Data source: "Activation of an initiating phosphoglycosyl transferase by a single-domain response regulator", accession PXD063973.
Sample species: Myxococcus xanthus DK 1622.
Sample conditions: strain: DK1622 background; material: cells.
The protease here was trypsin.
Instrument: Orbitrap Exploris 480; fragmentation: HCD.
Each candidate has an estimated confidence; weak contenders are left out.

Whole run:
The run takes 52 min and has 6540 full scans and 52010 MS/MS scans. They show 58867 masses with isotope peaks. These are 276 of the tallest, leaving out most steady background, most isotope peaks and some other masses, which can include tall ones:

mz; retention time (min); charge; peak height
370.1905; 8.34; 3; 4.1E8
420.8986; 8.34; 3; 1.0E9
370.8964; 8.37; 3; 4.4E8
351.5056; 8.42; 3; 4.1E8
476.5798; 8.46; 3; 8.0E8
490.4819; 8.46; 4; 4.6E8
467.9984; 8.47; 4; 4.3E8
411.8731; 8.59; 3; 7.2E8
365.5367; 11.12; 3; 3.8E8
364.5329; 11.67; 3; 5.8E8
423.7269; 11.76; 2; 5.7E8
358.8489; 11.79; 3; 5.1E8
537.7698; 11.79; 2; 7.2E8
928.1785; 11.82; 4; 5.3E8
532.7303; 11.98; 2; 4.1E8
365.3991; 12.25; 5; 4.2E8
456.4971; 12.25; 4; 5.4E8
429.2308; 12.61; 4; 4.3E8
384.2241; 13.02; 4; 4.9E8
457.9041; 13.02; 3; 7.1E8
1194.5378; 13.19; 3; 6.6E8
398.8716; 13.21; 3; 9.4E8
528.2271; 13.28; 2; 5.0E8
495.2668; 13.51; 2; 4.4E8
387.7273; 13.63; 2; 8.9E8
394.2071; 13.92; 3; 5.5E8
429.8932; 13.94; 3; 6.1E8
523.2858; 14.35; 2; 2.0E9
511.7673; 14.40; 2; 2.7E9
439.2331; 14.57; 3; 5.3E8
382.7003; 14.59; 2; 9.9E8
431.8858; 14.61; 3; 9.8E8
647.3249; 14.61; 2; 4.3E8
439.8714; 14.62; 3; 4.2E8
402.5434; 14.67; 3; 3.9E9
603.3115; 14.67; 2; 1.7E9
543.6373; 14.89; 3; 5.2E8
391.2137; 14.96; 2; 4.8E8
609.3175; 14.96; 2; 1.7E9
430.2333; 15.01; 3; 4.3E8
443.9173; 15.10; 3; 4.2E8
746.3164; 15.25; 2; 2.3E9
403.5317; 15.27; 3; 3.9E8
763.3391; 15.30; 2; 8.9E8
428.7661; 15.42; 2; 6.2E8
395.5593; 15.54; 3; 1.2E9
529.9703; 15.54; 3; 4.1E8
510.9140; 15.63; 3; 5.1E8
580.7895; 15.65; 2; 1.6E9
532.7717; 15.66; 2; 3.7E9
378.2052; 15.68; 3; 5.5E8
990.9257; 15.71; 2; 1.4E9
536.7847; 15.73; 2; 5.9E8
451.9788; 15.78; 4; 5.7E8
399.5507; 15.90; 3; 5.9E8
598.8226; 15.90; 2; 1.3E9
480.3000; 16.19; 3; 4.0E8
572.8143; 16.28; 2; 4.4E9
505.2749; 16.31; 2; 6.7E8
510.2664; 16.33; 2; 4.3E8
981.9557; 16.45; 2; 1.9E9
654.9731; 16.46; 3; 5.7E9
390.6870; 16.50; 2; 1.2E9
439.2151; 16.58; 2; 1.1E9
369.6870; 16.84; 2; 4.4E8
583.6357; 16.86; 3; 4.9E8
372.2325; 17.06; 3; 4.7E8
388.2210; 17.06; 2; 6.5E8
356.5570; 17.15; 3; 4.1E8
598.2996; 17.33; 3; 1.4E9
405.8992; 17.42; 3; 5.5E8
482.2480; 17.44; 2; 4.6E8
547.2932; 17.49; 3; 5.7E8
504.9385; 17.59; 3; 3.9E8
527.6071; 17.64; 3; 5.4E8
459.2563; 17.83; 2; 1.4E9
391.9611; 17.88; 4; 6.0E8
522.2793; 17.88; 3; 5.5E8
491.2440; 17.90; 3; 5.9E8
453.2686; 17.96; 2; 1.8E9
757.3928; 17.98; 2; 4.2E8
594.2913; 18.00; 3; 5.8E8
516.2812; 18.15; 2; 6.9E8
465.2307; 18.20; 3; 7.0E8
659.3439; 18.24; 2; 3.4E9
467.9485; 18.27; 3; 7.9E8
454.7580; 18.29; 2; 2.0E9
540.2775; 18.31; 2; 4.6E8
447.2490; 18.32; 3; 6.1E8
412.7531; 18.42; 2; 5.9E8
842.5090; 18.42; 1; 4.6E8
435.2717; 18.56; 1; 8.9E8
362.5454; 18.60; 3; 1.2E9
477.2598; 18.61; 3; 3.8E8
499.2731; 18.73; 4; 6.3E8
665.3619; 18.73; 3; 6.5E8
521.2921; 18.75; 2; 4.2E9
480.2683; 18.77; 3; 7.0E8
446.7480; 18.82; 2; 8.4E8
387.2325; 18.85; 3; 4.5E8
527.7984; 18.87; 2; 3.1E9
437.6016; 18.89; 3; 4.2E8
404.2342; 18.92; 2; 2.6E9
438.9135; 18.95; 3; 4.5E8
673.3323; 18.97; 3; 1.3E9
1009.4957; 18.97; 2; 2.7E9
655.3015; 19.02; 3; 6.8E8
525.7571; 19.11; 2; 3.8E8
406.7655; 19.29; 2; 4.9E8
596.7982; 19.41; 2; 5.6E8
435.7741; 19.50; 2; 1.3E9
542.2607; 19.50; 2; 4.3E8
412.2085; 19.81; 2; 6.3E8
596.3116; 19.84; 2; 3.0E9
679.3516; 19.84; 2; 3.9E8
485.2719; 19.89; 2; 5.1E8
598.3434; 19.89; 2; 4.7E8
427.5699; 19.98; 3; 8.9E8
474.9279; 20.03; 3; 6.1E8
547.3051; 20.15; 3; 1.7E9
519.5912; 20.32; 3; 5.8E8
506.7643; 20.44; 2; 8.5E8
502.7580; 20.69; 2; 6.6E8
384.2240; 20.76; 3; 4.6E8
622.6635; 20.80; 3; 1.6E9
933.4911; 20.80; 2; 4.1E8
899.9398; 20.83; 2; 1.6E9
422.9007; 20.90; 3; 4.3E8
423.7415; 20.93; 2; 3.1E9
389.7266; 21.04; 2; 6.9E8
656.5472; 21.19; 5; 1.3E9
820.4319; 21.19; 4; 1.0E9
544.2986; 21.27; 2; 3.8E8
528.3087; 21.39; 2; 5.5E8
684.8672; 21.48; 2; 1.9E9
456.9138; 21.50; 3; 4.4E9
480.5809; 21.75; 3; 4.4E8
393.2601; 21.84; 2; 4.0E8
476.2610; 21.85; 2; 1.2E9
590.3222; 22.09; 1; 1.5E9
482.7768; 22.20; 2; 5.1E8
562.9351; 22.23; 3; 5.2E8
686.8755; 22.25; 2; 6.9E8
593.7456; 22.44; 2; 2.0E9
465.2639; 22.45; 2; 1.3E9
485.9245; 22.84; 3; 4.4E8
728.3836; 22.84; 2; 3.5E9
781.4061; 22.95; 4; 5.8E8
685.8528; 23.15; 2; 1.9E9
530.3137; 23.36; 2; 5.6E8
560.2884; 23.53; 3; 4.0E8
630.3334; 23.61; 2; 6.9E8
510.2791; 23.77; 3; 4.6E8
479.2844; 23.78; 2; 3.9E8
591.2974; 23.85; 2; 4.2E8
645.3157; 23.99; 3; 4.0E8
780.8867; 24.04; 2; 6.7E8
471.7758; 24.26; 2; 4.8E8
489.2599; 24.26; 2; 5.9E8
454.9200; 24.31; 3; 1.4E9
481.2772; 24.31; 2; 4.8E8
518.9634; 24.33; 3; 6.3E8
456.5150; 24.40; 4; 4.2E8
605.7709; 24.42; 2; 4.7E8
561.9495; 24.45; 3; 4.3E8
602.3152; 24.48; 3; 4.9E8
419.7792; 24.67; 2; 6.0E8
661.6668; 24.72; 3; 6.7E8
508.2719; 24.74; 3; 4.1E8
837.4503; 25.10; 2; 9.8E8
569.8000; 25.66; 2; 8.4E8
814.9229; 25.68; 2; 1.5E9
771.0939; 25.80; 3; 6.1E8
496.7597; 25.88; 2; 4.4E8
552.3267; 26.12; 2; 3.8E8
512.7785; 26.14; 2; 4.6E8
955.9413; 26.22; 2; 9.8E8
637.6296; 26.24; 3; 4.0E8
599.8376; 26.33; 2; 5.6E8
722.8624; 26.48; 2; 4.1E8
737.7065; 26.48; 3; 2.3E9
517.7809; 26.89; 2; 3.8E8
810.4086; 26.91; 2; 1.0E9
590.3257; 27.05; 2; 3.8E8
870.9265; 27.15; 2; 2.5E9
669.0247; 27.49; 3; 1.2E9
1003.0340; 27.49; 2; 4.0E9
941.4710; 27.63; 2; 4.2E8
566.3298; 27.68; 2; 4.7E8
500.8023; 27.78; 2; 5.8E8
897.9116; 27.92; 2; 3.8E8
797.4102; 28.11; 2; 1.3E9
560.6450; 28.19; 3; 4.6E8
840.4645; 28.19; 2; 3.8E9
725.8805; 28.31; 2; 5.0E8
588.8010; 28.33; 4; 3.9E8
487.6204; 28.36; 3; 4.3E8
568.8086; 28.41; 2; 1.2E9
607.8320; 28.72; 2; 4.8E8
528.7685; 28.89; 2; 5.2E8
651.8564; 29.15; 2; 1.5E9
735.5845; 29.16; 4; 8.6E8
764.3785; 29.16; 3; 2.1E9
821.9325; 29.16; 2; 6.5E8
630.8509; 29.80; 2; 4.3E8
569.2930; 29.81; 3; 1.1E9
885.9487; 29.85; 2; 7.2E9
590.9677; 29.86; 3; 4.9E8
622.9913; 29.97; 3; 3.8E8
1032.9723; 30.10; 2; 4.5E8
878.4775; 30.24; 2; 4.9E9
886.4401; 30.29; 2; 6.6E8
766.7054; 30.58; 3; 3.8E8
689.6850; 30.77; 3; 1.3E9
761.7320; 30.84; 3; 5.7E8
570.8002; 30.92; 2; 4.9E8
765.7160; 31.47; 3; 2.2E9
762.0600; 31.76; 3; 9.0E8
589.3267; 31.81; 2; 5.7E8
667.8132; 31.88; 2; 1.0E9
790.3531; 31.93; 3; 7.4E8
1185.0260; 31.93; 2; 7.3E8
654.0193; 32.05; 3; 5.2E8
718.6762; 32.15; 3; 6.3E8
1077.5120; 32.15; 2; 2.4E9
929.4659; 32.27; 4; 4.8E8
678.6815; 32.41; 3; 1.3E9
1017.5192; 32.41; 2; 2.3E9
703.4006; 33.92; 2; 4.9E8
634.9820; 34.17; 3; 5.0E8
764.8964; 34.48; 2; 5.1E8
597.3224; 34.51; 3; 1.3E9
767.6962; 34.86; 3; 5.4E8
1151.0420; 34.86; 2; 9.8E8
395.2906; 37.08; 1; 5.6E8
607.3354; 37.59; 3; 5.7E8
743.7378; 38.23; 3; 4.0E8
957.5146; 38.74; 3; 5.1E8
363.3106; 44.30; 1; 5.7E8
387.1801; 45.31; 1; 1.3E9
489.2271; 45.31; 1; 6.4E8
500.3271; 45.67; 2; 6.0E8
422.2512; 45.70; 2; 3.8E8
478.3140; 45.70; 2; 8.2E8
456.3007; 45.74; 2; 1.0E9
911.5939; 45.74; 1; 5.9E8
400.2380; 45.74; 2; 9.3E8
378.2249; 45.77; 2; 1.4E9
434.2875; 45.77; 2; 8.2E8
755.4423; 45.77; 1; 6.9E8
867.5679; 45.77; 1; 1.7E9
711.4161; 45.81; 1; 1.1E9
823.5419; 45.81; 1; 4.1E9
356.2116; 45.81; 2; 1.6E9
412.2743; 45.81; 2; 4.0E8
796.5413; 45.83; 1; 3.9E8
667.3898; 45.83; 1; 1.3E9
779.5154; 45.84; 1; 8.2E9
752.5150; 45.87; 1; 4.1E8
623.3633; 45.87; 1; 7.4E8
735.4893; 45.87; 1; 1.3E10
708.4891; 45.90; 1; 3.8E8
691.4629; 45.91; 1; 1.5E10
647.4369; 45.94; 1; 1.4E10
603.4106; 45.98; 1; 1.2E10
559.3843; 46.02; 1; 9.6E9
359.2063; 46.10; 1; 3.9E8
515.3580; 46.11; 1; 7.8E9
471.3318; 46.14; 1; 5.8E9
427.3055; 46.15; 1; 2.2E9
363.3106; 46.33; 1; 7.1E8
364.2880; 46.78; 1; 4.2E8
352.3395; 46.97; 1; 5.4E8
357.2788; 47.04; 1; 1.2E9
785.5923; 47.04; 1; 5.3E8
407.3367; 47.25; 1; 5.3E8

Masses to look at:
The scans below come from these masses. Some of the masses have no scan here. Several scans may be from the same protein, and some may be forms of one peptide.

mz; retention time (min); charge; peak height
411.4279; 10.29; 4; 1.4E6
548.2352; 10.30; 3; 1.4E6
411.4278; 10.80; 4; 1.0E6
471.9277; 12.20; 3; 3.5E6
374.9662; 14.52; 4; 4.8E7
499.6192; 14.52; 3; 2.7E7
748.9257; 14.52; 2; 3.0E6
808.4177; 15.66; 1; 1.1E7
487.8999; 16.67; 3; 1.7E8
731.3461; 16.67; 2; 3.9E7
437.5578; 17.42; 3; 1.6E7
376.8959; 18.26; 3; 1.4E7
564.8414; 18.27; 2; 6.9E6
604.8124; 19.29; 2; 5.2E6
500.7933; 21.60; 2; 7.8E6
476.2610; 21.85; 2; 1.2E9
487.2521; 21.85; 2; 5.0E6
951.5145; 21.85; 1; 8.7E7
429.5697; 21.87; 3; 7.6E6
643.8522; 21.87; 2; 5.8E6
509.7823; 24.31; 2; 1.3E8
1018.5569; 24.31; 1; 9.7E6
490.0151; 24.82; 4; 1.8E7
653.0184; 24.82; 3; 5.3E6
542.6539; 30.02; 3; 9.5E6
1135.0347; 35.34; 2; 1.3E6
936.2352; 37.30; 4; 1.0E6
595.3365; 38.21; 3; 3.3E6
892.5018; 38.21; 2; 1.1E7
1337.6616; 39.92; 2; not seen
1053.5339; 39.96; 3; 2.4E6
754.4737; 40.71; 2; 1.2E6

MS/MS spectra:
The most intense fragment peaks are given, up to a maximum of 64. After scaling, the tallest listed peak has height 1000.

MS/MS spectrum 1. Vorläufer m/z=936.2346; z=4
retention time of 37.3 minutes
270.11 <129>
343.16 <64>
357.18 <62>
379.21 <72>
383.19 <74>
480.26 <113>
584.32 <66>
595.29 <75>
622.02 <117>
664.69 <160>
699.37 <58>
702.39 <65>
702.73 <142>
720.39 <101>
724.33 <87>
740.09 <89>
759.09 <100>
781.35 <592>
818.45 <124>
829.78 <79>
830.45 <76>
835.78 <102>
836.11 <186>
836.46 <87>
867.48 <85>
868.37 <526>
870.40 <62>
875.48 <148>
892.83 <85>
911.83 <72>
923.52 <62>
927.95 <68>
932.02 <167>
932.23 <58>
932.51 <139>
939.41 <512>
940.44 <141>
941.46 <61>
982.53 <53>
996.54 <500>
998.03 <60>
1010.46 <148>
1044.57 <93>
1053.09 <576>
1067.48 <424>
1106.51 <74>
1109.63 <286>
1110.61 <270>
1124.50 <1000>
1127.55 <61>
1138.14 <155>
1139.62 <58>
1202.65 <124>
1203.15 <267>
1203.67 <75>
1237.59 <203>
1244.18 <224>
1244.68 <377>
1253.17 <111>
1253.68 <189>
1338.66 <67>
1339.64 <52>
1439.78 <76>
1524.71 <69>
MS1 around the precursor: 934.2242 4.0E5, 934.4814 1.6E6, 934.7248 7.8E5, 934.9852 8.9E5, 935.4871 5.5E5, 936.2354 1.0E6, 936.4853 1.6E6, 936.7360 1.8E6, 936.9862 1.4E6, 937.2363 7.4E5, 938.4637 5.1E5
Peak annotations: b3 = 343.16; internal DQI = 357.18; y3 = 379.21; y4 = 480.26; y5 = 595.29; b18^3 = 664.69; b6 = 699.37; b19^3 = 702.39; b19^3 iso1 = 702.73; b13^2 = 720.39; y6 = 724.33; b20^3 = 740.09; b21^3 = 759.09; y7 = 781.35; b15^2 = 818.45; b23^3 = 835.78; b23^3 iso1 = 836.11; y8 = 868.37; b16^2 = 875.48; b17-NH3^2 = 923.52; b17^2 = 932.02; y9 = 939.41; b18^2 = 996.54; y10 = 1010.46; b19-NH3^2 = 1044.57; b19^2 = 1053.09; y11 = 1067.48; y12-H2O = 1106.51; b20^2 = 1109.63; y12 = 1124.50; b21^2 = 1138.14; b22^2 = 1202.65; b22^2 iso1 = 1203.15; y13 = 1237.59; b23-H2O^2 = 1244.18; b23-NH3^2 = 1244.68; b23^2 = 1253.17; b23^2 iso1 = 1253.68; b13 = 1439.78; y16 = 1524.71
Proposed sequence: VDQIKDAGLKLEEPVNLELLGETLGGAASGEDTGFR
ID confidence: 0.99

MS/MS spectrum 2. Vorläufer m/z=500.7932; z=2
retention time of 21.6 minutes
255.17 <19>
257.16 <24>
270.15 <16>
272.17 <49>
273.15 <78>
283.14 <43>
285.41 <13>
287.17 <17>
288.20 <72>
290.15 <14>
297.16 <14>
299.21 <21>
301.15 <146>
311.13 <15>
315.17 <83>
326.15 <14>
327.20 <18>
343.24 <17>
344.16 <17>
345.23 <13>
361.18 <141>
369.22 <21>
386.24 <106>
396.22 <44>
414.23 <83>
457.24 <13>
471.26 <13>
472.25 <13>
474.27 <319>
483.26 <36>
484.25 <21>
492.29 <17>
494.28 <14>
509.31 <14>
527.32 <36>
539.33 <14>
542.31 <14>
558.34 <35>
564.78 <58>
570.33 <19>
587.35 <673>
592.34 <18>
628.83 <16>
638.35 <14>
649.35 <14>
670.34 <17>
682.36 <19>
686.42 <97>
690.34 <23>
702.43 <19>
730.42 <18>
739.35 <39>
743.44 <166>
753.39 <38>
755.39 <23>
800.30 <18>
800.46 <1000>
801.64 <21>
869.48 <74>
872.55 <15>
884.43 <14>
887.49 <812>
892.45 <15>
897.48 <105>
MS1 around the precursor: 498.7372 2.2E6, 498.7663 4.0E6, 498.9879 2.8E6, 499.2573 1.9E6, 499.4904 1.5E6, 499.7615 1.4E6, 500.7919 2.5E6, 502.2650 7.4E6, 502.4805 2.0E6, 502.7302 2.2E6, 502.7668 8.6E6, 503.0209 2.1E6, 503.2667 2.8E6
Peak annotations: a4 = 287.17; b4-H2O = 297.16; internal SGGV = 301.15; b4 = 315.17; internal GGVL = 327.20; y3-NH3 = 344.16; y3 = 361.18; a5 = 386.24; b5-H2O = 396.22; b5 = 414.23; y4-NH3 = 457.24; y4 = 474.27; b6-H2O = 509.31; b6 = 527.32; y5-NH3 = 570.33; y5 = 587.35; y6 = 686.42; y7 = 743.44; y8 = 800.46; y9-H2O = 869.48; y9 = 887.49
Proposed sequence: LSGGVLLEGR
ID confidence: 0.99

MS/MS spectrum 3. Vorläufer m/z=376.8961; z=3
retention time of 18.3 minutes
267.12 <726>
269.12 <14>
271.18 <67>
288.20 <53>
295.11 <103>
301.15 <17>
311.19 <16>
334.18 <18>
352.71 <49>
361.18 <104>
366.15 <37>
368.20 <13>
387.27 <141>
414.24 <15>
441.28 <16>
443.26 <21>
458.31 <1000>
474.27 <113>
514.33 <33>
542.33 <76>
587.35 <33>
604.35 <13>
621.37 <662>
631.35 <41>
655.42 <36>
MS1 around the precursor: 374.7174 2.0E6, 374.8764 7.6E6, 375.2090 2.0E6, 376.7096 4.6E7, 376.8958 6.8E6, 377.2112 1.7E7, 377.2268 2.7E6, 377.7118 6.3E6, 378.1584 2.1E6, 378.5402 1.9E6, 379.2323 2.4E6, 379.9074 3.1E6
Compared with scan 2, the neutral mass is about 128.09 Da heavier. The peaks in common include scan 2's y3, y4 and y5. Shifted by that mass: that scan's b4 to 443.26 (b5 here), b5 to 542.33 (b6 here), b6 to 655.42 (b7 here).
Peak annotations: y3 = 361.18; b5 = 443.26; y4 = 474.27; b6 = 542.33; y5 = 587.35; b7 = 655.42
Proposed sequence: KLSGGVLLEGR
ID confidence: 0.90

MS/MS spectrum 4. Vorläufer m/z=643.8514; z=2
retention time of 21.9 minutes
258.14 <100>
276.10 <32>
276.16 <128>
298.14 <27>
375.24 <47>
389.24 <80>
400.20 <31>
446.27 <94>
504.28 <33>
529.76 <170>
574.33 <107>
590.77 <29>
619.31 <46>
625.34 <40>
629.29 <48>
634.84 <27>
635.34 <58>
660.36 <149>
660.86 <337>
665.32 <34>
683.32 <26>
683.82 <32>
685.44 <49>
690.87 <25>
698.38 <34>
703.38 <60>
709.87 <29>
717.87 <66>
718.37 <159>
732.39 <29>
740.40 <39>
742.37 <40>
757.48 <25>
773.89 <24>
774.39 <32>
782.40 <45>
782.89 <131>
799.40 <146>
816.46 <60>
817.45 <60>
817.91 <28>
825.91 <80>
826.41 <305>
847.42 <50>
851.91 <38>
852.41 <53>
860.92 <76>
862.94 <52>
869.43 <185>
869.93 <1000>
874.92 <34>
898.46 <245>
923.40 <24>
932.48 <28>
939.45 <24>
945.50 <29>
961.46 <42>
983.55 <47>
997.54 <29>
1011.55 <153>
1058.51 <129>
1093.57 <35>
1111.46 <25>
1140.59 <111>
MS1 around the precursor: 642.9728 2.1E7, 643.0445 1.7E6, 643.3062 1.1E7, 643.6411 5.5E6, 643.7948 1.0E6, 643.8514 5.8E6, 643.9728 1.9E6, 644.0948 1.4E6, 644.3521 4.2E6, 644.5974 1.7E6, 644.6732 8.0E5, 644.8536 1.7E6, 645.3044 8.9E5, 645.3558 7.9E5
Peak annotations: y2-H2O = 258.14; y2 = 276.16; y3 = 389.24; b7^2 = 400.20; b5 = 629.29; prec-NH3^2 = 635.34; b6 = 742.37; y7 = 757.48; b7 = 799.40; b8 = 898.46; y9-H2O = 983.55; b9 = 1011.55; b10 = 1140.59
Proposed sequence: REEDVLGVIEK
ID confidence: 0.99

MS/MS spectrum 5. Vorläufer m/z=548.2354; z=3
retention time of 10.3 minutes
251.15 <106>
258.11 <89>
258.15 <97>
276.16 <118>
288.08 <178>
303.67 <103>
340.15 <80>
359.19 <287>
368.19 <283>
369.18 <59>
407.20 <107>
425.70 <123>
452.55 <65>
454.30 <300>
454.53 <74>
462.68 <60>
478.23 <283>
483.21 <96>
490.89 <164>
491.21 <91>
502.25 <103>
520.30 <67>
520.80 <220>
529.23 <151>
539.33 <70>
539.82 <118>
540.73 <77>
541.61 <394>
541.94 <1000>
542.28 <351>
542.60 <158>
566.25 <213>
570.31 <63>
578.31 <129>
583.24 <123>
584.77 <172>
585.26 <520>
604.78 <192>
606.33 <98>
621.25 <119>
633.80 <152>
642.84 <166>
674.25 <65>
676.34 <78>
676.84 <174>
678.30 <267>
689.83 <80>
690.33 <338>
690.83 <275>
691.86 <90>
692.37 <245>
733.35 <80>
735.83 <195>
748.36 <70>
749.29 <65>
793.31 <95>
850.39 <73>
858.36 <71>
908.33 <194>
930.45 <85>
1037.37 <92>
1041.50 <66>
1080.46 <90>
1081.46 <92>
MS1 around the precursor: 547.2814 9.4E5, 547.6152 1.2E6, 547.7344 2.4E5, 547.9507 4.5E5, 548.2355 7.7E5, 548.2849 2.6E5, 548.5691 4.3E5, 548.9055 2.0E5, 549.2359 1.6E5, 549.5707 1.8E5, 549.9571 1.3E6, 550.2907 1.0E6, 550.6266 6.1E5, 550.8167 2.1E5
Peak annotations: y2-H2O = 258.15; y2 = 276.16; b3 = 288.08; y5^2 = 303.67; y6-H2O^2 = 359.19; y6^2 = 368.19; y3 = 407.20; y7^2 = 425.70; y4 = 478.23; y8^2 = 483.21; y12^3 = 490.89; y13^3 = 529.23; y9^2 = 540.73; b10^2 = 583.24; y10^2 = 604.78; y5 = 606.33; y11^2 = 678.30; y12^2 = 735.83; b7 = 793.31; y7 = 850.39; b8 = 908.33; b9 = 1037.37; y9 = 1080.46; y9 iso1 = 1081.46
Proposed sequence: GDDFKDDDEKAMEK
ID confidence: 0.99

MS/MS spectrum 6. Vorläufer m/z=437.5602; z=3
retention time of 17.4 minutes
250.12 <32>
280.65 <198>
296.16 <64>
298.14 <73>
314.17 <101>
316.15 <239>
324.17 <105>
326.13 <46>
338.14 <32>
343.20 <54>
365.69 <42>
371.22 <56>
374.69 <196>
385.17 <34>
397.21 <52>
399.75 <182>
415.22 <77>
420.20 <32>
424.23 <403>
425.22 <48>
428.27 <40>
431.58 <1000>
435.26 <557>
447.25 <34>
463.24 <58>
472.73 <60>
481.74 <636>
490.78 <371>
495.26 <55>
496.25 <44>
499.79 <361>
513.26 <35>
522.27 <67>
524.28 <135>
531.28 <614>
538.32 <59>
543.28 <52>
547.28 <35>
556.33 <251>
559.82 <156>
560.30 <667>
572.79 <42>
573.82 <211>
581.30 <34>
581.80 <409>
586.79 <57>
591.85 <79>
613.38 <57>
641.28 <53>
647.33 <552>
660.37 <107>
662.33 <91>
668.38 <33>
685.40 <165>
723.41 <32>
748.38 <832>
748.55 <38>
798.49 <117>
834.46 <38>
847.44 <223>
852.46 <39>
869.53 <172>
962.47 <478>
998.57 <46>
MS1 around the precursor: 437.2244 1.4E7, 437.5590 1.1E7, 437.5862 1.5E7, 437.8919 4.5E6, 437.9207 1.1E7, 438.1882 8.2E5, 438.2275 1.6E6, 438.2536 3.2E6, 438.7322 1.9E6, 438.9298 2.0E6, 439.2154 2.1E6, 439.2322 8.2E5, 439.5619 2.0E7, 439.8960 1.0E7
Peak annotations: y4^2 = 280.65; internal TVD-H2O = 298.14; internal VDV = 314.17; internal TVD = 316.15; y5^2 = 324.17; y6-H2O^2 = 365.69; y6^2 = 374.69; y7-H2O^2 = 415.22; y7^2 = 424.23; y8-H2O^2 = 472.73; y8^2 = 481.74; y9-H2O^2 = 522.27; y9^2 = 531.28; y4-NH3 = 543.28; y4 = 560.30; y10-H2O^2 = 572.79; y10^2 = 581.80; y5 = 647.33; y6 = 748.38; y7 = 847.44; y8 = 962.47
Proposed sequence: FTVDVTSPC[Carbamidomethyl]KR with an M+1 precursor
ID confidence: 0.99

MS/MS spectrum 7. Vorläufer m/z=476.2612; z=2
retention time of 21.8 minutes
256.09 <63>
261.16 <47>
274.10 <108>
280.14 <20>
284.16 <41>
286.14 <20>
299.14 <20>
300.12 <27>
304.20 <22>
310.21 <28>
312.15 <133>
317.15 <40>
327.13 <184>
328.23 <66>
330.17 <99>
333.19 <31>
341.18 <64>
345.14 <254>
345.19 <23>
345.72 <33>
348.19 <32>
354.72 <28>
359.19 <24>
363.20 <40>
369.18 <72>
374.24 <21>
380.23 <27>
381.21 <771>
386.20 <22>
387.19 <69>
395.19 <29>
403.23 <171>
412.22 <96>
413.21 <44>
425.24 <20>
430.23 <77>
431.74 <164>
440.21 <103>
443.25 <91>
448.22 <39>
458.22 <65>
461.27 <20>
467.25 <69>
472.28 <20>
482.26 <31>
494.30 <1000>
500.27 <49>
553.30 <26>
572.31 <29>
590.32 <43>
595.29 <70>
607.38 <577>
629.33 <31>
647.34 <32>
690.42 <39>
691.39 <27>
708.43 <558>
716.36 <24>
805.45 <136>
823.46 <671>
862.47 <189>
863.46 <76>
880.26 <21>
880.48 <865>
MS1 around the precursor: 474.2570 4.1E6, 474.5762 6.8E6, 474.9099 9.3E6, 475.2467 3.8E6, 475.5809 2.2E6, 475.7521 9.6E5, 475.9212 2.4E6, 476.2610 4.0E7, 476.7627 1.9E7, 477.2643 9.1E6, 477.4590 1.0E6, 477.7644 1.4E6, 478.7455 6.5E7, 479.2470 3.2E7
Peak annotations: internal GDT-H2O = 256.09; internal LF = 261.16; internal GDT = 274.10; y5^2 = 304.20; internal TIL-H2O = 310.21; internal DTI-H2O = 312.15; a4 = 317.15; b4-H2O = 327.13; internal TIL = 328.23; internal DTI = 330.17; b4 = 345.14; y6-H2O^2 = 345.72; internal LFS = 348.19; y6^2 = 354.72; y3-H2O = 363.20; y3 = 381.21; internal GDTI = 387.19; y7-H2O^2 = 403.23; a5 = 430.23; y8-H2O^2 = 431.74; b5-H2O = 440.21; internal DTIL = 443.25; b5 = 458.22; internal ILFS = 461.27; prec-H2O^2 = 467.25; y4 = 494.30; b6-H2O = 553.30; y5 = 607.38; y6-H2O = 690.42; y6 = 708.43; y7-H2O = 805.45; y7 = 823.46; y8-H2O = 862.47; y8-NH3 = 863.46; y8 = 880.48
Proposed sequence: AGDTILFSK
ID confidence: 0.99

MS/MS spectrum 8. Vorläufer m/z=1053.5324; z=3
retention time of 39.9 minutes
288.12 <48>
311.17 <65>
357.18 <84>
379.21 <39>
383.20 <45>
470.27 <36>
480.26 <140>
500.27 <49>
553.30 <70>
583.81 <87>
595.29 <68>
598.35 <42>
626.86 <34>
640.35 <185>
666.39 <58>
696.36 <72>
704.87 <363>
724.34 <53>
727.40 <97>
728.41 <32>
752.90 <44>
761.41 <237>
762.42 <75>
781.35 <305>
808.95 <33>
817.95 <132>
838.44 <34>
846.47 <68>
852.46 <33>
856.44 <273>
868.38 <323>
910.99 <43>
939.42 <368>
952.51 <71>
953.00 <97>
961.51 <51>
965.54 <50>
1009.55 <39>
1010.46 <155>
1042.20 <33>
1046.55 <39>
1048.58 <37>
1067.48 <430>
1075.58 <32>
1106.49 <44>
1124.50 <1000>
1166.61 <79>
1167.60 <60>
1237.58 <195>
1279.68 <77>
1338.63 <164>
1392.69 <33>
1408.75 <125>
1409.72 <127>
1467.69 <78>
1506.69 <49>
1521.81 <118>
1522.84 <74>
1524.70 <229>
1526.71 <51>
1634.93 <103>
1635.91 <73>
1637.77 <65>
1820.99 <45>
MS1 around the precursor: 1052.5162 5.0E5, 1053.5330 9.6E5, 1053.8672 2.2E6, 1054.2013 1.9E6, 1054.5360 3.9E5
Against scan 1, this peptide measures about 583.33 Da lighter. The peaks in common include that scan's y7, y8, y9, y10, y11, y12, y13 and y16. Shifted by that mass, divided by the ion's charge: that scan's b13 to 856.44 (b8 here), b16^2 to 583.81 (b11^2 here), b17^2 to 640.35 (b12^2 here), b18^2 to 704.87 (b13^2 here), b19^2 to 761.41 (b14^2 here).
Peak annotations: internal GET = 288.12; internal PVN = 311.17; b4 = 357.18; y3 = 379.21; y4 = 480.26; internal KLEE = 500.27; internal PVNLE = 553.30; b11^2 = 583.81; y5 = 595.29; b6 = 598.35; b12^2 = 640.35; internal PVNLEL = 666.39; b13-NH3^2 = 696.36; b13^2 = 704.87; y6 = 724.34; b7 = 727.40; b14-NH3^2 = 752.90; b14^2 = 761.41; y7 = 781.35; b15-H2O^2 = 808.95; b15^2 = 817.95; b8-H2O = 838.44; b16^2 = 846.47; b8 = 856.44; y8 = 868.38; b17^2 = 910.99; y9 = 939.42; b18-H2O^2 = 952.51; b18-NH3^2 = 953.00; b18^2 = 961.51; b19-NH3^2 = 1009.55; y10 = 1010.46; b20^2 = 1046.55; y11 = 1067.48; y12-H2O = 1106.49; y12 = 1124.50; b11 = 1166.61; y13 = 1237.58; b12 = 1279.68; y14 = 1338.63; y27-H2O^2 = 1392.69; b13 = 1408.75; y15 = 1467.69; y16-H2O = 1506.69; b14 = 1521.81; y16 = 1524.70; b15 = 1634.93; y17 = 1637.77; b17 = 1820.99
Proposed sequence: DAGLKLEEPVNLELLGETLGGAASGEDTGFR
ID confidence: 0.99

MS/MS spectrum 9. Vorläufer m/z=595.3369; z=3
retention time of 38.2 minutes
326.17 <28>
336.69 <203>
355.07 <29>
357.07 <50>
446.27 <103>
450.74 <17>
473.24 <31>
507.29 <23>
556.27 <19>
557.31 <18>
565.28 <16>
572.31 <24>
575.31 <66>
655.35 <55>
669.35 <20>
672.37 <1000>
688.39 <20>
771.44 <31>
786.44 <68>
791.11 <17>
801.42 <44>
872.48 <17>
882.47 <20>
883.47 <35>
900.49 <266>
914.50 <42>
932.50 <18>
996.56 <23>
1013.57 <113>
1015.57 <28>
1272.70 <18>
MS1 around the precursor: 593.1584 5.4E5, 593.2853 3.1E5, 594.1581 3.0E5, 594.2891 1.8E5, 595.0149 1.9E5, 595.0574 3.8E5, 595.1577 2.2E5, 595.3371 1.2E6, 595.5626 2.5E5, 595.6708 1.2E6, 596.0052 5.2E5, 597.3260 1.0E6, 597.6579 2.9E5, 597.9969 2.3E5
Peak annotations: internal PVE = 326.17; y6^2 = 336.69; y4 = 446.27; internal PVEF = 473.24; y5-H2O = 557.31; b5 = 572.31; y5 = 575.31; b6-H2O = 655.35; y6 = 672.37; y7 = 771.44; b7 = 786.44; b8-H2O = 882.47; b8-NH3 = 883.47; b8 = 900.49; b9 = 1013.57
Proposed sequence: VPVEFTLNLVPESLAR
ID confidence: 0.90

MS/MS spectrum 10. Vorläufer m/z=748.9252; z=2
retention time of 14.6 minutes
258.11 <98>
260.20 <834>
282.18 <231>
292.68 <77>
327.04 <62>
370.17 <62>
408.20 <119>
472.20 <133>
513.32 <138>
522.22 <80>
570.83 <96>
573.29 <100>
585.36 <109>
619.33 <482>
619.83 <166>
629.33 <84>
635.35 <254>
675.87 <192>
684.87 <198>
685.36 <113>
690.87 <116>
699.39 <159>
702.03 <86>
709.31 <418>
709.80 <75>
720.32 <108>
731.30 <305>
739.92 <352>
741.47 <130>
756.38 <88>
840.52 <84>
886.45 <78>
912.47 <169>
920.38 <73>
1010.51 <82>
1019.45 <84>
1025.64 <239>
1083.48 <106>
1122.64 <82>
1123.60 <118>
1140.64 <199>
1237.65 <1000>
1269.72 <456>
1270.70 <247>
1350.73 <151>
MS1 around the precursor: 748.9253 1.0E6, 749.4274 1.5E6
Peak annotations: internal QE = 258.11; y2 = 260.20; b4 = 472.20; y9^2 = 513.32; y10^2 = 570.83; y5 = 585.36; b11^2 = 619.33; y11^2 = 635.35; b12^2 = 675.87; y12-NH3^2 = 690.87; y12^2 = 699.39; prec-H2O^2 = 739.92; y6 = 741.47; b7 = 756.38; y7 = 840.52; b8 = 912.47; y9 = 1025.64; b10 = 1122.64; b11 = 1237.65; y11 = 1269.72; b12 = 1350.73
Proposed sequence: VQEDGKVRPLDIK
ID confidence: 0.99

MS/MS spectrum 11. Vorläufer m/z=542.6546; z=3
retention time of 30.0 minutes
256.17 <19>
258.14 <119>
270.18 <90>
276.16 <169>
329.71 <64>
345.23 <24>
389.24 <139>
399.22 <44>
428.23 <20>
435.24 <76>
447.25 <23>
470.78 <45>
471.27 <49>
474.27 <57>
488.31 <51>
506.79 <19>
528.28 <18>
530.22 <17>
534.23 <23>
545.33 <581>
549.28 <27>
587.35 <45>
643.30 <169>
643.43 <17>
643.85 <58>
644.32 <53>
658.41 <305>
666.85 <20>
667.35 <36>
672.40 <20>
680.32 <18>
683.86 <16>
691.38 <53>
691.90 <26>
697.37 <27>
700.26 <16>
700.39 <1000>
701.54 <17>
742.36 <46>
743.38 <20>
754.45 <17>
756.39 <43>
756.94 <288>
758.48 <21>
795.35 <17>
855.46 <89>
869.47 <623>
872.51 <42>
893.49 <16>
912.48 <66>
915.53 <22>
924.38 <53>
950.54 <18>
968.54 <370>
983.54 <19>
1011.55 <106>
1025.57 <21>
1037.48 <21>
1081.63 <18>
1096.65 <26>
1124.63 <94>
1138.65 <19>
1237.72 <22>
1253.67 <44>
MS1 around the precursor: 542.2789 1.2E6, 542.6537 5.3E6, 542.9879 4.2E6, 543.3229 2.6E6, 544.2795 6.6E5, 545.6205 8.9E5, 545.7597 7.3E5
Compared with scan 4, this peptide measures about 339.25 Da heavier. Shared peaks include scan 4's y2 and y3. Moved by the same mass: scan 4's b5 to 968.54 (b8 here), b6 to 1081.63 (b9 here), b7 to 1138.65 (b10 here), b8 to 1237.72 (b11 here).
Peak annotations: y2-H2O = 258.14; internal VLG = 270.18; y2 = 276.16; y6^2 = 329.71; y3 = 389.24; internal GVIE = 399.22; b7^2 = 435.24; y4 = 488.31; internal LREE = 528.28; internal REED = 530.22; y5 = 545.33; y11^2 = 643.85; y6 = 658.41; y12^2 = 700.39; b6 = 754.45; y13^2 = 756.94; b7 = 869.47; y8 = 872.51; b8-H2O = 950.54; b8 = 968.54; y9-H2O = 983.54; b9 = 1081.63; b10 = 1138.65; b11 = 1237.72
Proposed sequence: LILREEDVLGVIEK
ID confidence: 0.99

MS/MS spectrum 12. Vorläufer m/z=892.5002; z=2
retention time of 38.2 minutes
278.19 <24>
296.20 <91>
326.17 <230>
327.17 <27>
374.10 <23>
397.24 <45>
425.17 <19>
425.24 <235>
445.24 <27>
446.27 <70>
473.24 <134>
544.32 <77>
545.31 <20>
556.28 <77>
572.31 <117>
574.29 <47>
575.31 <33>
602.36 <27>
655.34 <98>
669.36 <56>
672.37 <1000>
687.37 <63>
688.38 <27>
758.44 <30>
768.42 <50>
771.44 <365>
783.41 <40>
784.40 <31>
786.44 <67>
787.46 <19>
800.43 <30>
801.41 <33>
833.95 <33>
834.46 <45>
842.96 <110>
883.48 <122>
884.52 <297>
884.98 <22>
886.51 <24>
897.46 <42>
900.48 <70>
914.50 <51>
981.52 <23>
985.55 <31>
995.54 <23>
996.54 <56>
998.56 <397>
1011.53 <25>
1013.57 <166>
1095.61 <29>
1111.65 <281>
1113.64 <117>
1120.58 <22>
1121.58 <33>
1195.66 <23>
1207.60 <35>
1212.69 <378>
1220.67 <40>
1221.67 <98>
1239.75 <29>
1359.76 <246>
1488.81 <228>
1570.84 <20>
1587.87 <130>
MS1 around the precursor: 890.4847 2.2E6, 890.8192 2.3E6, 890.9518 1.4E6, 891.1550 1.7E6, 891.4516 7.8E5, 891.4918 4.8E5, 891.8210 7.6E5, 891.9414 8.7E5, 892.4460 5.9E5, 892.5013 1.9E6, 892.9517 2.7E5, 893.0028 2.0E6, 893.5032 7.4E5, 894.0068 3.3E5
The same neutral mass as scan 9, at another charge and at about the same time. Shared peaks include scan 9's b5, b7, b8, b9, y4, y5, y6 and y7.
Peak annotations: b3-H2O = 278.19; b3 = 296.20; internal PVE = 326.17; a4 = 397.24; b4 = 425.24; y4 = 446.27; internal PVEF = 473.24; a5 = 544.32; b5 = 572.31; internal PVEFT = 574.29; y5 = 575.31; b6-H2O = 655.34; y6 = 672.37; b7-H2O = 768.42; y7 = 771.44; b7 = 786.44; y15-H2O^2 = 833.95; y15-NH3^2 = 834.46; y15^2 = 842.96; y8 = 884.52; b8 = 900.48; y9-NH3 = 981.52; b9-H2O = 995.54; b9-NH3 = 996.54; y9 = 998.56; b9 = 1013.57; b10-NH3 = 1095.61; y10 = 1111.65; y11-NH3 = 1195.66; y11 = 1212.69; y12 = 1359.76; y13 = 1488.81; y14-NH3 = 1570.84; y14 = 1587.87
Proposed sequence: VPVEFTLNLVPESLAR
ID confidence: 0.99

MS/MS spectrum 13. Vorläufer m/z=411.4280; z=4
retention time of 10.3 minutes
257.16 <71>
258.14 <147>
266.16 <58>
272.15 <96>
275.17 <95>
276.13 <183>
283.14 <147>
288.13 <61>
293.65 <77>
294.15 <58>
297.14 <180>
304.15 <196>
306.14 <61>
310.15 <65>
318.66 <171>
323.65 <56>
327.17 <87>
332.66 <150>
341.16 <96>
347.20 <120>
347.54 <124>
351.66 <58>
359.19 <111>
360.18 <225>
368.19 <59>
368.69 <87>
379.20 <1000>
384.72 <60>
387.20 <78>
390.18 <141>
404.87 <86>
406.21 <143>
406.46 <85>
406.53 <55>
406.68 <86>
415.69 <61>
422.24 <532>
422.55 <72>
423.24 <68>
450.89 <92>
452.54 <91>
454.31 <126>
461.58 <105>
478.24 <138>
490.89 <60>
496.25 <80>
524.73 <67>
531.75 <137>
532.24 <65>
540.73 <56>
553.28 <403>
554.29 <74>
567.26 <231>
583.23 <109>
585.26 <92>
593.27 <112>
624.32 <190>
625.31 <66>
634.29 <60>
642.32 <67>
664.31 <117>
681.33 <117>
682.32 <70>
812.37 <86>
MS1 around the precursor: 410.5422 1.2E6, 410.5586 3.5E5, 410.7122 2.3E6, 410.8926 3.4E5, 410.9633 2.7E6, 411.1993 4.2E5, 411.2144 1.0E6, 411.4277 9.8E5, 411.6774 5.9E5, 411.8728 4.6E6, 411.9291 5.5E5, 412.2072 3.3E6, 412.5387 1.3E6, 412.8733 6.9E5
The same neutral mass as scan 5, at another charge and at about the same time. The peaks in common include scan 5's b10^2, y4, y6^2, y9^2 and y12^3.
Peak annotations: y2-H2O = 258.14; y6-H2O^2 = 359.19; y6^2 = 368.19; y11^3 = 452.54; y4 = 478.24; y12^3 = 490.89; y9^2 = 540.73; b10^2 = 583.23
Proposed sequence: GDDFKDDDEKAMEK
ID confidence: 0.90
Probably mixed in: KHETNAMFQK, 3+, precursor 411.87. Ions: b2 = 266.16; y2 = 275.17; y3 = 422.24; b4 = 496.25; y4 = 553.28; y5 = 624.32; b6 = 681.33; b7 = 812.37

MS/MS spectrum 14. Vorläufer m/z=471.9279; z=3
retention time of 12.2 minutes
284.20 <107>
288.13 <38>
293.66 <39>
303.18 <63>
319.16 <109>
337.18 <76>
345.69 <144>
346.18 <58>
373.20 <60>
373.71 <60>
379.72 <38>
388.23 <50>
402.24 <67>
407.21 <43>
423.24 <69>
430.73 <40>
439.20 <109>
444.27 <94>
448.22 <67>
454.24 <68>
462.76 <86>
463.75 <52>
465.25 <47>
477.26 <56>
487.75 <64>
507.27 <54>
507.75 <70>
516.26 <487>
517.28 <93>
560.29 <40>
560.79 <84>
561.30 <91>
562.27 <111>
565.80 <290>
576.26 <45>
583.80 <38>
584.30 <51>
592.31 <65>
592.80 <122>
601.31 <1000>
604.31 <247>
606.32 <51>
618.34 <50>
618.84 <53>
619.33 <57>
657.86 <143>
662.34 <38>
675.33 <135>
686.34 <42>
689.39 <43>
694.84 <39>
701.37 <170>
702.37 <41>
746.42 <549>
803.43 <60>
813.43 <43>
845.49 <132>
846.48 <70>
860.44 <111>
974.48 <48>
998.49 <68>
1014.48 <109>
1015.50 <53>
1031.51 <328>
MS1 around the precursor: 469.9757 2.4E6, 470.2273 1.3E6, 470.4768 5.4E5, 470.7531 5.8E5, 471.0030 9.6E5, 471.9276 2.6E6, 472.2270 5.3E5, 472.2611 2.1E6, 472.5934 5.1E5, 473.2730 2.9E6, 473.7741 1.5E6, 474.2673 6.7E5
Peak annotations: b3 = 284.20; y3 = 319.16; y8^2 = 430.73; y9^2 = 487.75; y10-NH3^2 = 507.75; y10^2 = 516.26; y11^2 = 565.80; y5 = 576.26; y12-H2O^2 = 592.31; y12-NH3^2 = 592.80; y12^2 = 601.31; y13^2 = 657.86; y6 = 675.33; y7 = 803.43; y8 = 860.44; y9 = 974.48; y10-NH3 = 1014.48; y10 = 1031.51
Proposed sequence: VIAVGNGKVQEDGK
ID confidence: 0.99

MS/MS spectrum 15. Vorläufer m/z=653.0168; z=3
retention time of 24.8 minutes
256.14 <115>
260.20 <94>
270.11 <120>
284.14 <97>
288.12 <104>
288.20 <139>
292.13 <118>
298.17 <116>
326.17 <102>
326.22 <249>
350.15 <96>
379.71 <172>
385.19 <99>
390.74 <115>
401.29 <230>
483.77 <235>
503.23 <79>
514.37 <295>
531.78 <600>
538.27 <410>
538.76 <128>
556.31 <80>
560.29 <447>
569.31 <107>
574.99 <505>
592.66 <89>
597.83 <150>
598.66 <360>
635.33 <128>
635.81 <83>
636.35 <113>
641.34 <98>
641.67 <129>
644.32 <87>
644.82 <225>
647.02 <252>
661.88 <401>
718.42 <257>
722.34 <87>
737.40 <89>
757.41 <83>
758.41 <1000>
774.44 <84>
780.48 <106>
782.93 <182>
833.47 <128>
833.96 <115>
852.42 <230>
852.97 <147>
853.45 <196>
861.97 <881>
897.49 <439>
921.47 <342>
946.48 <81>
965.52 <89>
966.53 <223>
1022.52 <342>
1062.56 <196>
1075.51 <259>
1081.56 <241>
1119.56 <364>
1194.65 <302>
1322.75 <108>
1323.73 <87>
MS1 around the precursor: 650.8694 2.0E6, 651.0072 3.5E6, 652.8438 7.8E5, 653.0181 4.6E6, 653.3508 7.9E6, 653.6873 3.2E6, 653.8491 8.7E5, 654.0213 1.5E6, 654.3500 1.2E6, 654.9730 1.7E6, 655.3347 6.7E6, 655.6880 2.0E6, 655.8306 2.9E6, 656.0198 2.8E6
Peak annotations: internal GTE-H2O = 270.11; internal GTE = 288.12; y2 = 288.20; b3 = 292.13; y5^2 = 326.22; y6^2 = 390.74; y3 = 401.29; y8^2 = 483.77; y4 = 514.37; y15^3 = 574.99; y10^2 = 597.83; y16^3 = 598.66; b12-H2O^2 = 644.82; prec-H2O^3 = 647.02; y11^2 = 661.88; y12^2 = 718.42; b13^2 = 722.34; y13-NH3^2 = 774.44; y6 = 780.48; y13^2 = 782.93; y14^2 = 833.47; y15-H2O^2 = 852.97; y15-NH3^2 = 853.45; y15^2 = 861.97; y16^2 = 897.49; y8 = 966.53; y9 = 1081.56; y10 = 1194.65; y11 = 1322.75
Proposed sequence: YAGTEIKLDGEEHLILR
ID confidence: 0.99

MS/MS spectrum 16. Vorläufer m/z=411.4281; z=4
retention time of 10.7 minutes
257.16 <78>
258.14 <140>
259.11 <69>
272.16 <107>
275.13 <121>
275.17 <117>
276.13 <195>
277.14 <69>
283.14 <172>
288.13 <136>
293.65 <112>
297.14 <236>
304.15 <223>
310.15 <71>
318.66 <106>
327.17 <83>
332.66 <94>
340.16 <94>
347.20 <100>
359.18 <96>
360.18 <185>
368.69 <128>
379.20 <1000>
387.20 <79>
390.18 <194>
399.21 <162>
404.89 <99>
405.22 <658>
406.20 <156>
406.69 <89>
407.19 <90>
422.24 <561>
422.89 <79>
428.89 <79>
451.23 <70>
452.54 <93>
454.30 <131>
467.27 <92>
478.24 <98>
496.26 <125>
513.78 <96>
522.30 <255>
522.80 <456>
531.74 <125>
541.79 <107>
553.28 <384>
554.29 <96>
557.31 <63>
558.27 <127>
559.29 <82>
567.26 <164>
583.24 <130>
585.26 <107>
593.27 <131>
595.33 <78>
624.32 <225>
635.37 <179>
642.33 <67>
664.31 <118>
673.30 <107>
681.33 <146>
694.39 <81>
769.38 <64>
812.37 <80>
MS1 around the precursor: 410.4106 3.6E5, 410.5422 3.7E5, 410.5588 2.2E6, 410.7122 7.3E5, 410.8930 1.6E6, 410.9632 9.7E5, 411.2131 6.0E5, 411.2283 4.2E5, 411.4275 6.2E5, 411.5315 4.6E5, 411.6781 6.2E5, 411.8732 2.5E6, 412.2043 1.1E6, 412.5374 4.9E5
Same precursor as scan 13 and at about the same time. Recurring here: that scan's b10^2, y4 and y11^3.
Peak annotations: y2-H2O = 258.14; y6-H2O^2 = 359.18; y3 = 407.19; y11^3 = 452.54; y4 = 478.24; b10^2 = 583.24
Proposed sequence: GDDFKDDDEKAMEK
ID confidence: 0.60
Probably mixed in: KHETNAMFQK, 3+, precursor 411.87. Ions: y2 = 275.17; y3 = 422.24; y4 = 553.28; y5 = 624.32; b6 = 681.33; b7 = 812.37

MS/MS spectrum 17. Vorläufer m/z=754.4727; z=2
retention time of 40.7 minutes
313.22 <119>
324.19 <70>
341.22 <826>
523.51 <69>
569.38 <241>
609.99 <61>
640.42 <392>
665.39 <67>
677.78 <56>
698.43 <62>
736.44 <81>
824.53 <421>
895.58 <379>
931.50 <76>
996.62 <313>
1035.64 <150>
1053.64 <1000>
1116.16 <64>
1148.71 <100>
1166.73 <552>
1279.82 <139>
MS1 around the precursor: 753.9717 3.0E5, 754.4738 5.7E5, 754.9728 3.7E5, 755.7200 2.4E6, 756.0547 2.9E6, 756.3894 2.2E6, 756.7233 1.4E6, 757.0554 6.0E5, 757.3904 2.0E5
Peak annotations: none made
Proposed sequence: no peptide assigned
Seems to contain ions of: NLLLGTAALAPLLAR, 2+, precursor 753.97. Ions: b3 = 341.22; y5 = 569.38; y6 = 640.42; y8 = 824.53; y9 = 895.58; y10 = 996.62; y11 = 1053.64; b12 = 1148.71; y12 = 1166.73

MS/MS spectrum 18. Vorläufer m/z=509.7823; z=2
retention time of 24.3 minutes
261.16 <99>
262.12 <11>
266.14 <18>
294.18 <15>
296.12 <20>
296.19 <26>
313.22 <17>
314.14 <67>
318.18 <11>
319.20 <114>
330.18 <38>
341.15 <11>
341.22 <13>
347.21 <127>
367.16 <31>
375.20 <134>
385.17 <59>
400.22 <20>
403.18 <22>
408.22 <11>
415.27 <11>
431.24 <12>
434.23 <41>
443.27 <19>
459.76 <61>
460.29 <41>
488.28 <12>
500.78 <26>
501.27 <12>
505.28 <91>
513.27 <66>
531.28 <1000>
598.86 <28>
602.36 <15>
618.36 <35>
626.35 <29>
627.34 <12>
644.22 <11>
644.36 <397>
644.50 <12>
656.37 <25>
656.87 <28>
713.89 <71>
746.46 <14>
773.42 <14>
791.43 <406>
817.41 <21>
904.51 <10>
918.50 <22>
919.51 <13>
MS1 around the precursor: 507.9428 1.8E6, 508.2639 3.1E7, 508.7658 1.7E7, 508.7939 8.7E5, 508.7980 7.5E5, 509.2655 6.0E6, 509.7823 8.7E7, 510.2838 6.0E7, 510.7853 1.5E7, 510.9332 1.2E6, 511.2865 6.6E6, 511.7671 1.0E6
Peak annotations: internal LF = 261.16; y5^2 = 266.14; internal PDT-H2O = 296.12; internal PDT = 314.14; internal GLF = 318.18; y3 = 319.20; a4 = 347.21; b4 = 375.20; internal PDTA = 385.17; y4 = 434.23; y5-H2O = 513.27; y5 = 531.28; y6-H2O = 626.35; y6 = 644.36; y7-H2O = 773.42; y7 = 791.43; y8 = 904.51
Proposed sequence: GGLFIPDTAK
ID confidence: 0.99

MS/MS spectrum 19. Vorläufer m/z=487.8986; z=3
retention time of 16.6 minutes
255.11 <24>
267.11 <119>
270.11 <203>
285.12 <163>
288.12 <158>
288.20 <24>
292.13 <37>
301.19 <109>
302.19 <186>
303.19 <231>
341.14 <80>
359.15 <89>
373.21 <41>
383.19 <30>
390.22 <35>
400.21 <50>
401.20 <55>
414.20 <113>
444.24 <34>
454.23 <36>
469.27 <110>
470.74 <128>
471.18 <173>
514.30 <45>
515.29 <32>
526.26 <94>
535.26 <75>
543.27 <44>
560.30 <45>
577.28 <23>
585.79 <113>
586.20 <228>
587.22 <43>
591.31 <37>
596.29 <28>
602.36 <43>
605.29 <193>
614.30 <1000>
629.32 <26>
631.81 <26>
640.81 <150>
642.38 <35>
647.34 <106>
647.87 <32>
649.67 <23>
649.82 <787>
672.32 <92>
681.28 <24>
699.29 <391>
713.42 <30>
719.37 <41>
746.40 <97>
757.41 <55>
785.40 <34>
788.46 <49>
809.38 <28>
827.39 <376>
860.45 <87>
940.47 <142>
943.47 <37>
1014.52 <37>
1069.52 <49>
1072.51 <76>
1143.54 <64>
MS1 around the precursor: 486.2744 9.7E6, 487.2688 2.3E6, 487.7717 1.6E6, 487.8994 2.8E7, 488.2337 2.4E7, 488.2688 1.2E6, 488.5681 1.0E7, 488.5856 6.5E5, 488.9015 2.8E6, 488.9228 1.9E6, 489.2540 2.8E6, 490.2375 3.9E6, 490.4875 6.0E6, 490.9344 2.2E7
Relative to scan 15, the neutral mass is about 495.35 Da lighter. Recurring here: scan 15's b3. Moved by the same mass, divided by the ion's charge: that scan's y6 to 285.12 (y2 here), y10 to 699.29 (y6 here), y11 to 827.39 (y7 here), y11^2 to 414.20 (y7^2 here), y12^2 to 470.74 (y8^2 here).
Peak annotations: y2-H2O = 267.11; internal GTE-H2O = 270.11; y2 = 285.12; internal GTE = 288.12; b3 = 292.13; y6-H2O^2 = 341.14; internal AGTE = 359.15; internal GTEI = 401.20; y7^2 = 414.20; y8^2 = 470.74; y9-H2O^2 = 526.26; y9^2 = 535.26; y10^2 = 585.79; y11-H2O^2 = 605.29; y11^2 = 614.30; y12-H2O^2 = 640.81; y12^2 = 649.82; y6-H2O = 681.28; y6 = 699.29; y7-H2O = 809.38; y7 = 827.39; y8 = 940.47; y9 = 1069.52
Proposed sequence: YAGTEIKLDGEEH
ID confidence: 0.99

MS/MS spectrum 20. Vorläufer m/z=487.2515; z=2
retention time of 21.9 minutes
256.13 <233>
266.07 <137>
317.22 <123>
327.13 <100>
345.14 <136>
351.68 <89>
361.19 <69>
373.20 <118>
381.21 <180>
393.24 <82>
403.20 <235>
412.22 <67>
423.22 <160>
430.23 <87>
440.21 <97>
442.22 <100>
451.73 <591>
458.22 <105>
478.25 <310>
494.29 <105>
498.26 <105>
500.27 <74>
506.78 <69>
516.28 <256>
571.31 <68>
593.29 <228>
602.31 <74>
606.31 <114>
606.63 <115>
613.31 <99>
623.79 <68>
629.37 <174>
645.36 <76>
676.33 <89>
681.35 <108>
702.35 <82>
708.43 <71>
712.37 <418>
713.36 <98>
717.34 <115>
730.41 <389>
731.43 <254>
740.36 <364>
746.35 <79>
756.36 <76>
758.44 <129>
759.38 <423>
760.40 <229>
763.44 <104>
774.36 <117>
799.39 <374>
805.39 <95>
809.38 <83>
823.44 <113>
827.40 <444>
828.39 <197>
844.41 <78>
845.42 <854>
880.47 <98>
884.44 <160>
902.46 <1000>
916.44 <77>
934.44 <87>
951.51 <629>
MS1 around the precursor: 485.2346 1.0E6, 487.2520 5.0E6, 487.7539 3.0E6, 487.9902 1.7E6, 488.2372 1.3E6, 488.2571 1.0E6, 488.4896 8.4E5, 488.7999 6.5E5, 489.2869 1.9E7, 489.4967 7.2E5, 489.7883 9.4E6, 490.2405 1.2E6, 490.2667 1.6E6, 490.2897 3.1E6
Peak annotations: none made
Proposed sequence: unknown

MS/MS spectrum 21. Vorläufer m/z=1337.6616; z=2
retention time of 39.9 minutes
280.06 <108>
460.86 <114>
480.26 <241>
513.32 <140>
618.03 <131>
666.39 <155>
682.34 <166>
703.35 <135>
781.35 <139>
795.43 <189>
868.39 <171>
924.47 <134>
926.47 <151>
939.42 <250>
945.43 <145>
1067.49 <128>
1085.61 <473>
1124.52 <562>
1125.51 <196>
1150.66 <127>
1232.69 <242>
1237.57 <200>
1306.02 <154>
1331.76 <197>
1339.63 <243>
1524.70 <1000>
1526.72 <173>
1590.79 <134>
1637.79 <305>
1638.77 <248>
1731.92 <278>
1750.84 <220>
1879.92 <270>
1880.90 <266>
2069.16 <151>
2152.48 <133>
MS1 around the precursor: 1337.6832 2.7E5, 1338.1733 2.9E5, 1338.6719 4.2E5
Compared with scan 8, the neutral mass is about 484.27 Da lighter. Recurring here: scan 8's y4, y7, y8, y9, y11, y13, y16 and y17. Shifted by that mass: scan 8's b11 to 682.34 (b6 here), b12 to 795.43 (b7 here), b13 to 924.47 (b8 here), b15 to 1150.66 (b10 here).
Peak annotations: y4 = 480.26; b6 = 682.34; y7 = 781.35; b7 = 795.43; y8 = 868.39; b8 = 924.47; y9 = 939.42; y11 = 1067.49; b10 = 1150.66; y13 = 1237.57; y16 = 1524.70; y17 = 1637.79; y18 = 1750.84; y19 = 1879.92
Proposed sequence: LEEPVNLELLGETLGGAASGEDTGFR
ID confidence: 0.90

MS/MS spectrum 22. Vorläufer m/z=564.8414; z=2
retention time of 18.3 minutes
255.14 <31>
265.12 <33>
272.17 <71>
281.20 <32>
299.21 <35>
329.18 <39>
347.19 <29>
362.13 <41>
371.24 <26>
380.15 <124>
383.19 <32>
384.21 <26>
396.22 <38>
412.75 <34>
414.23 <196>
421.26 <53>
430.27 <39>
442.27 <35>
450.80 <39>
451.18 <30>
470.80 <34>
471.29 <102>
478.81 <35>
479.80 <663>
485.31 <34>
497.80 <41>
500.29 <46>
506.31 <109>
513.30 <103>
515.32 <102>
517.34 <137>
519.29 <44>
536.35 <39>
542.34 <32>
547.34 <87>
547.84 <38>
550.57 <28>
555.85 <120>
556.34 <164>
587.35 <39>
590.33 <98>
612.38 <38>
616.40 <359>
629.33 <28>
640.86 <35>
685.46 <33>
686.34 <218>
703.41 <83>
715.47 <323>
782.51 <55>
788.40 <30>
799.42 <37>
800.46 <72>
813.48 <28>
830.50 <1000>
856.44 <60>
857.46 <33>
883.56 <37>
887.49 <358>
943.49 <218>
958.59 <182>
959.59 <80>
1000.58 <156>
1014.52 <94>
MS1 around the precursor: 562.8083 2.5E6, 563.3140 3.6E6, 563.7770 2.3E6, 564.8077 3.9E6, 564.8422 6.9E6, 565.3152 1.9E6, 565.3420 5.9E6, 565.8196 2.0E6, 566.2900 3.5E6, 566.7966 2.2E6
Compared with scan 2, the neutral mass is about 128.10 Da heavier. Shared peaks include that scan's y5, y8 and y9.
Peak annotations: y5 = 587.35; y8 = 800.46; y9 = 887.49; y10 = 1000.58
Proposed sequence: KLSGGVLLEGR
ID confidence: 0.90
Probably mixed in: IASGLGEEVPR, 2+, precursor 564.31. Ions: b4 = 329.18; y3 = 371.24; y4 = 500.29; y5 = 629.33; y6 = 686.34; b9 = 856.44; y9 = 943.49; y10 = 1014.52

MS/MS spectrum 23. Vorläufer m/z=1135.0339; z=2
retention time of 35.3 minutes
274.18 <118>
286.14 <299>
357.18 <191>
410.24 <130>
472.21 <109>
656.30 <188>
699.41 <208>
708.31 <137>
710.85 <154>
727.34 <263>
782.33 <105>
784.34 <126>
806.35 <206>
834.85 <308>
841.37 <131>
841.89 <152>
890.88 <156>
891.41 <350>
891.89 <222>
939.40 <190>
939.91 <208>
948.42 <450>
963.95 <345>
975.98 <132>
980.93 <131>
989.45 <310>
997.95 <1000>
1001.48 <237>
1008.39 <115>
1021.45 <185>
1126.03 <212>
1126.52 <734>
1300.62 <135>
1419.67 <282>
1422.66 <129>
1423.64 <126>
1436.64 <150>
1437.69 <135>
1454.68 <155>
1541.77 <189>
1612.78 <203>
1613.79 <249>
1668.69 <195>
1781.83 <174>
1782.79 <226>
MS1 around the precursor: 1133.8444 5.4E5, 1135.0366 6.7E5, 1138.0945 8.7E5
Peak annotations: none made
Proposed sequence: no peptide assigned

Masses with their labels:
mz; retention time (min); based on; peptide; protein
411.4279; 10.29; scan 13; GDDFKDDDEKAMEK; Ribosomal protein L32p (Q1D337)
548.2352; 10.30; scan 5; GDDFKDDDEKAMEK; Ribosomal protein L32p (Q1D337)
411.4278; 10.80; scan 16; GDDFKDDDEKAMEK (uncertain); Ribosomal protein L32p (Q1D337), if the peptide is right
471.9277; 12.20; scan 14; VIAVGNGKVQEDGK; groES
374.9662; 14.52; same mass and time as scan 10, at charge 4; VQEDGKVRPLDIK; groES
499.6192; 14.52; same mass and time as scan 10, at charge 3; VQEDGKVRPLDIK; groES
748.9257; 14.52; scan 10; VQEDGKVRPLDIK; groES
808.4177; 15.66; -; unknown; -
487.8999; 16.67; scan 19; YAGTEIKLDGEEH; groES
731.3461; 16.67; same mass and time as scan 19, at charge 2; YAGTEIKLDGEEH; groES
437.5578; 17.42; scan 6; FTVDVTSPC[Carbamidomethyl]KR with an M+1 precursor; Ribosomal protein L32p (Q1D337)
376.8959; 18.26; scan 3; KLSGGVLLEGR; Ribosomal protein L32p (Q1D337)
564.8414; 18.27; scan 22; KLSGGVLLEGR; Ribosomal protein L32p (Q1D337)
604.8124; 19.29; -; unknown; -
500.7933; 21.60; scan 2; LSGGVLLEGR; Ribosomal protein L32p (Q1D337)
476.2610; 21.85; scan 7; AGDTILFSK; groES
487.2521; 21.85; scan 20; unknown; -
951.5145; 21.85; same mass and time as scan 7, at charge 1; AGDTILFSK; groES
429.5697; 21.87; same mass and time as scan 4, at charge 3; REEDVLGVIEK; groES
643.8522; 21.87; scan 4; REEDVLGVIEK; groES
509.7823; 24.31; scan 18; GGLFIPDTAK; groES
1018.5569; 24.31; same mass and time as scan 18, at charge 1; GGLFIPDTAK; groES
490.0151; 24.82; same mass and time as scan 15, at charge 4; YAGTEIKLDGEEHLILR; groES
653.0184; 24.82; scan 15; YAGTEIKLDGEEHLILR; groES
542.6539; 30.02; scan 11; LILREEDVLGVIEK; groES
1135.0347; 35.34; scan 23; unknown; -
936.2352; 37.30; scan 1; VDQIKDAGLKLEEPVNLELLGETLGGAASGEDTGFR; Ribosomal protein L32p (Q1D337)
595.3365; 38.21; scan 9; VPVEFTLNLVPESLAR; Ribosomal protein L32p (Q1D337)
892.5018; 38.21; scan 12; VPVEFTLNLVPESLAR; Ribosomal protein L32p (Q1D337)
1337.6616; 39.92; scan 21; LEEPVNLELLGETLGGAASGEDTGFR; Ribosomal protein L32p (Q1D337)
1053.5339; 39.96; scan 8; DAGLKLEEPVNLELLGETLGGAASGEDTGFR; Ribosomal protein L32p (Q1D337)
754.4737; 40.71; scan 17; unknown; -

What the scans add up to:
- Scans 1, 2, 3, 5, 6, 8, 9, 12, 13, 21 and 22: 8 peptides of Ribosomal protein L32p (MXAN_4774, Q1D337). These scans cover residues 5-40, 53-74 and 83-112 of its 200 residues. Scan 16 may belong here too.
- Scans 4, 7, 10, 11, 14, 15, 18 and 19: 8 peptides of Co-chaperonin GroES (groES, Q1D2S2). These scans cover residues 23-32 and 40-96 of its 96 residues.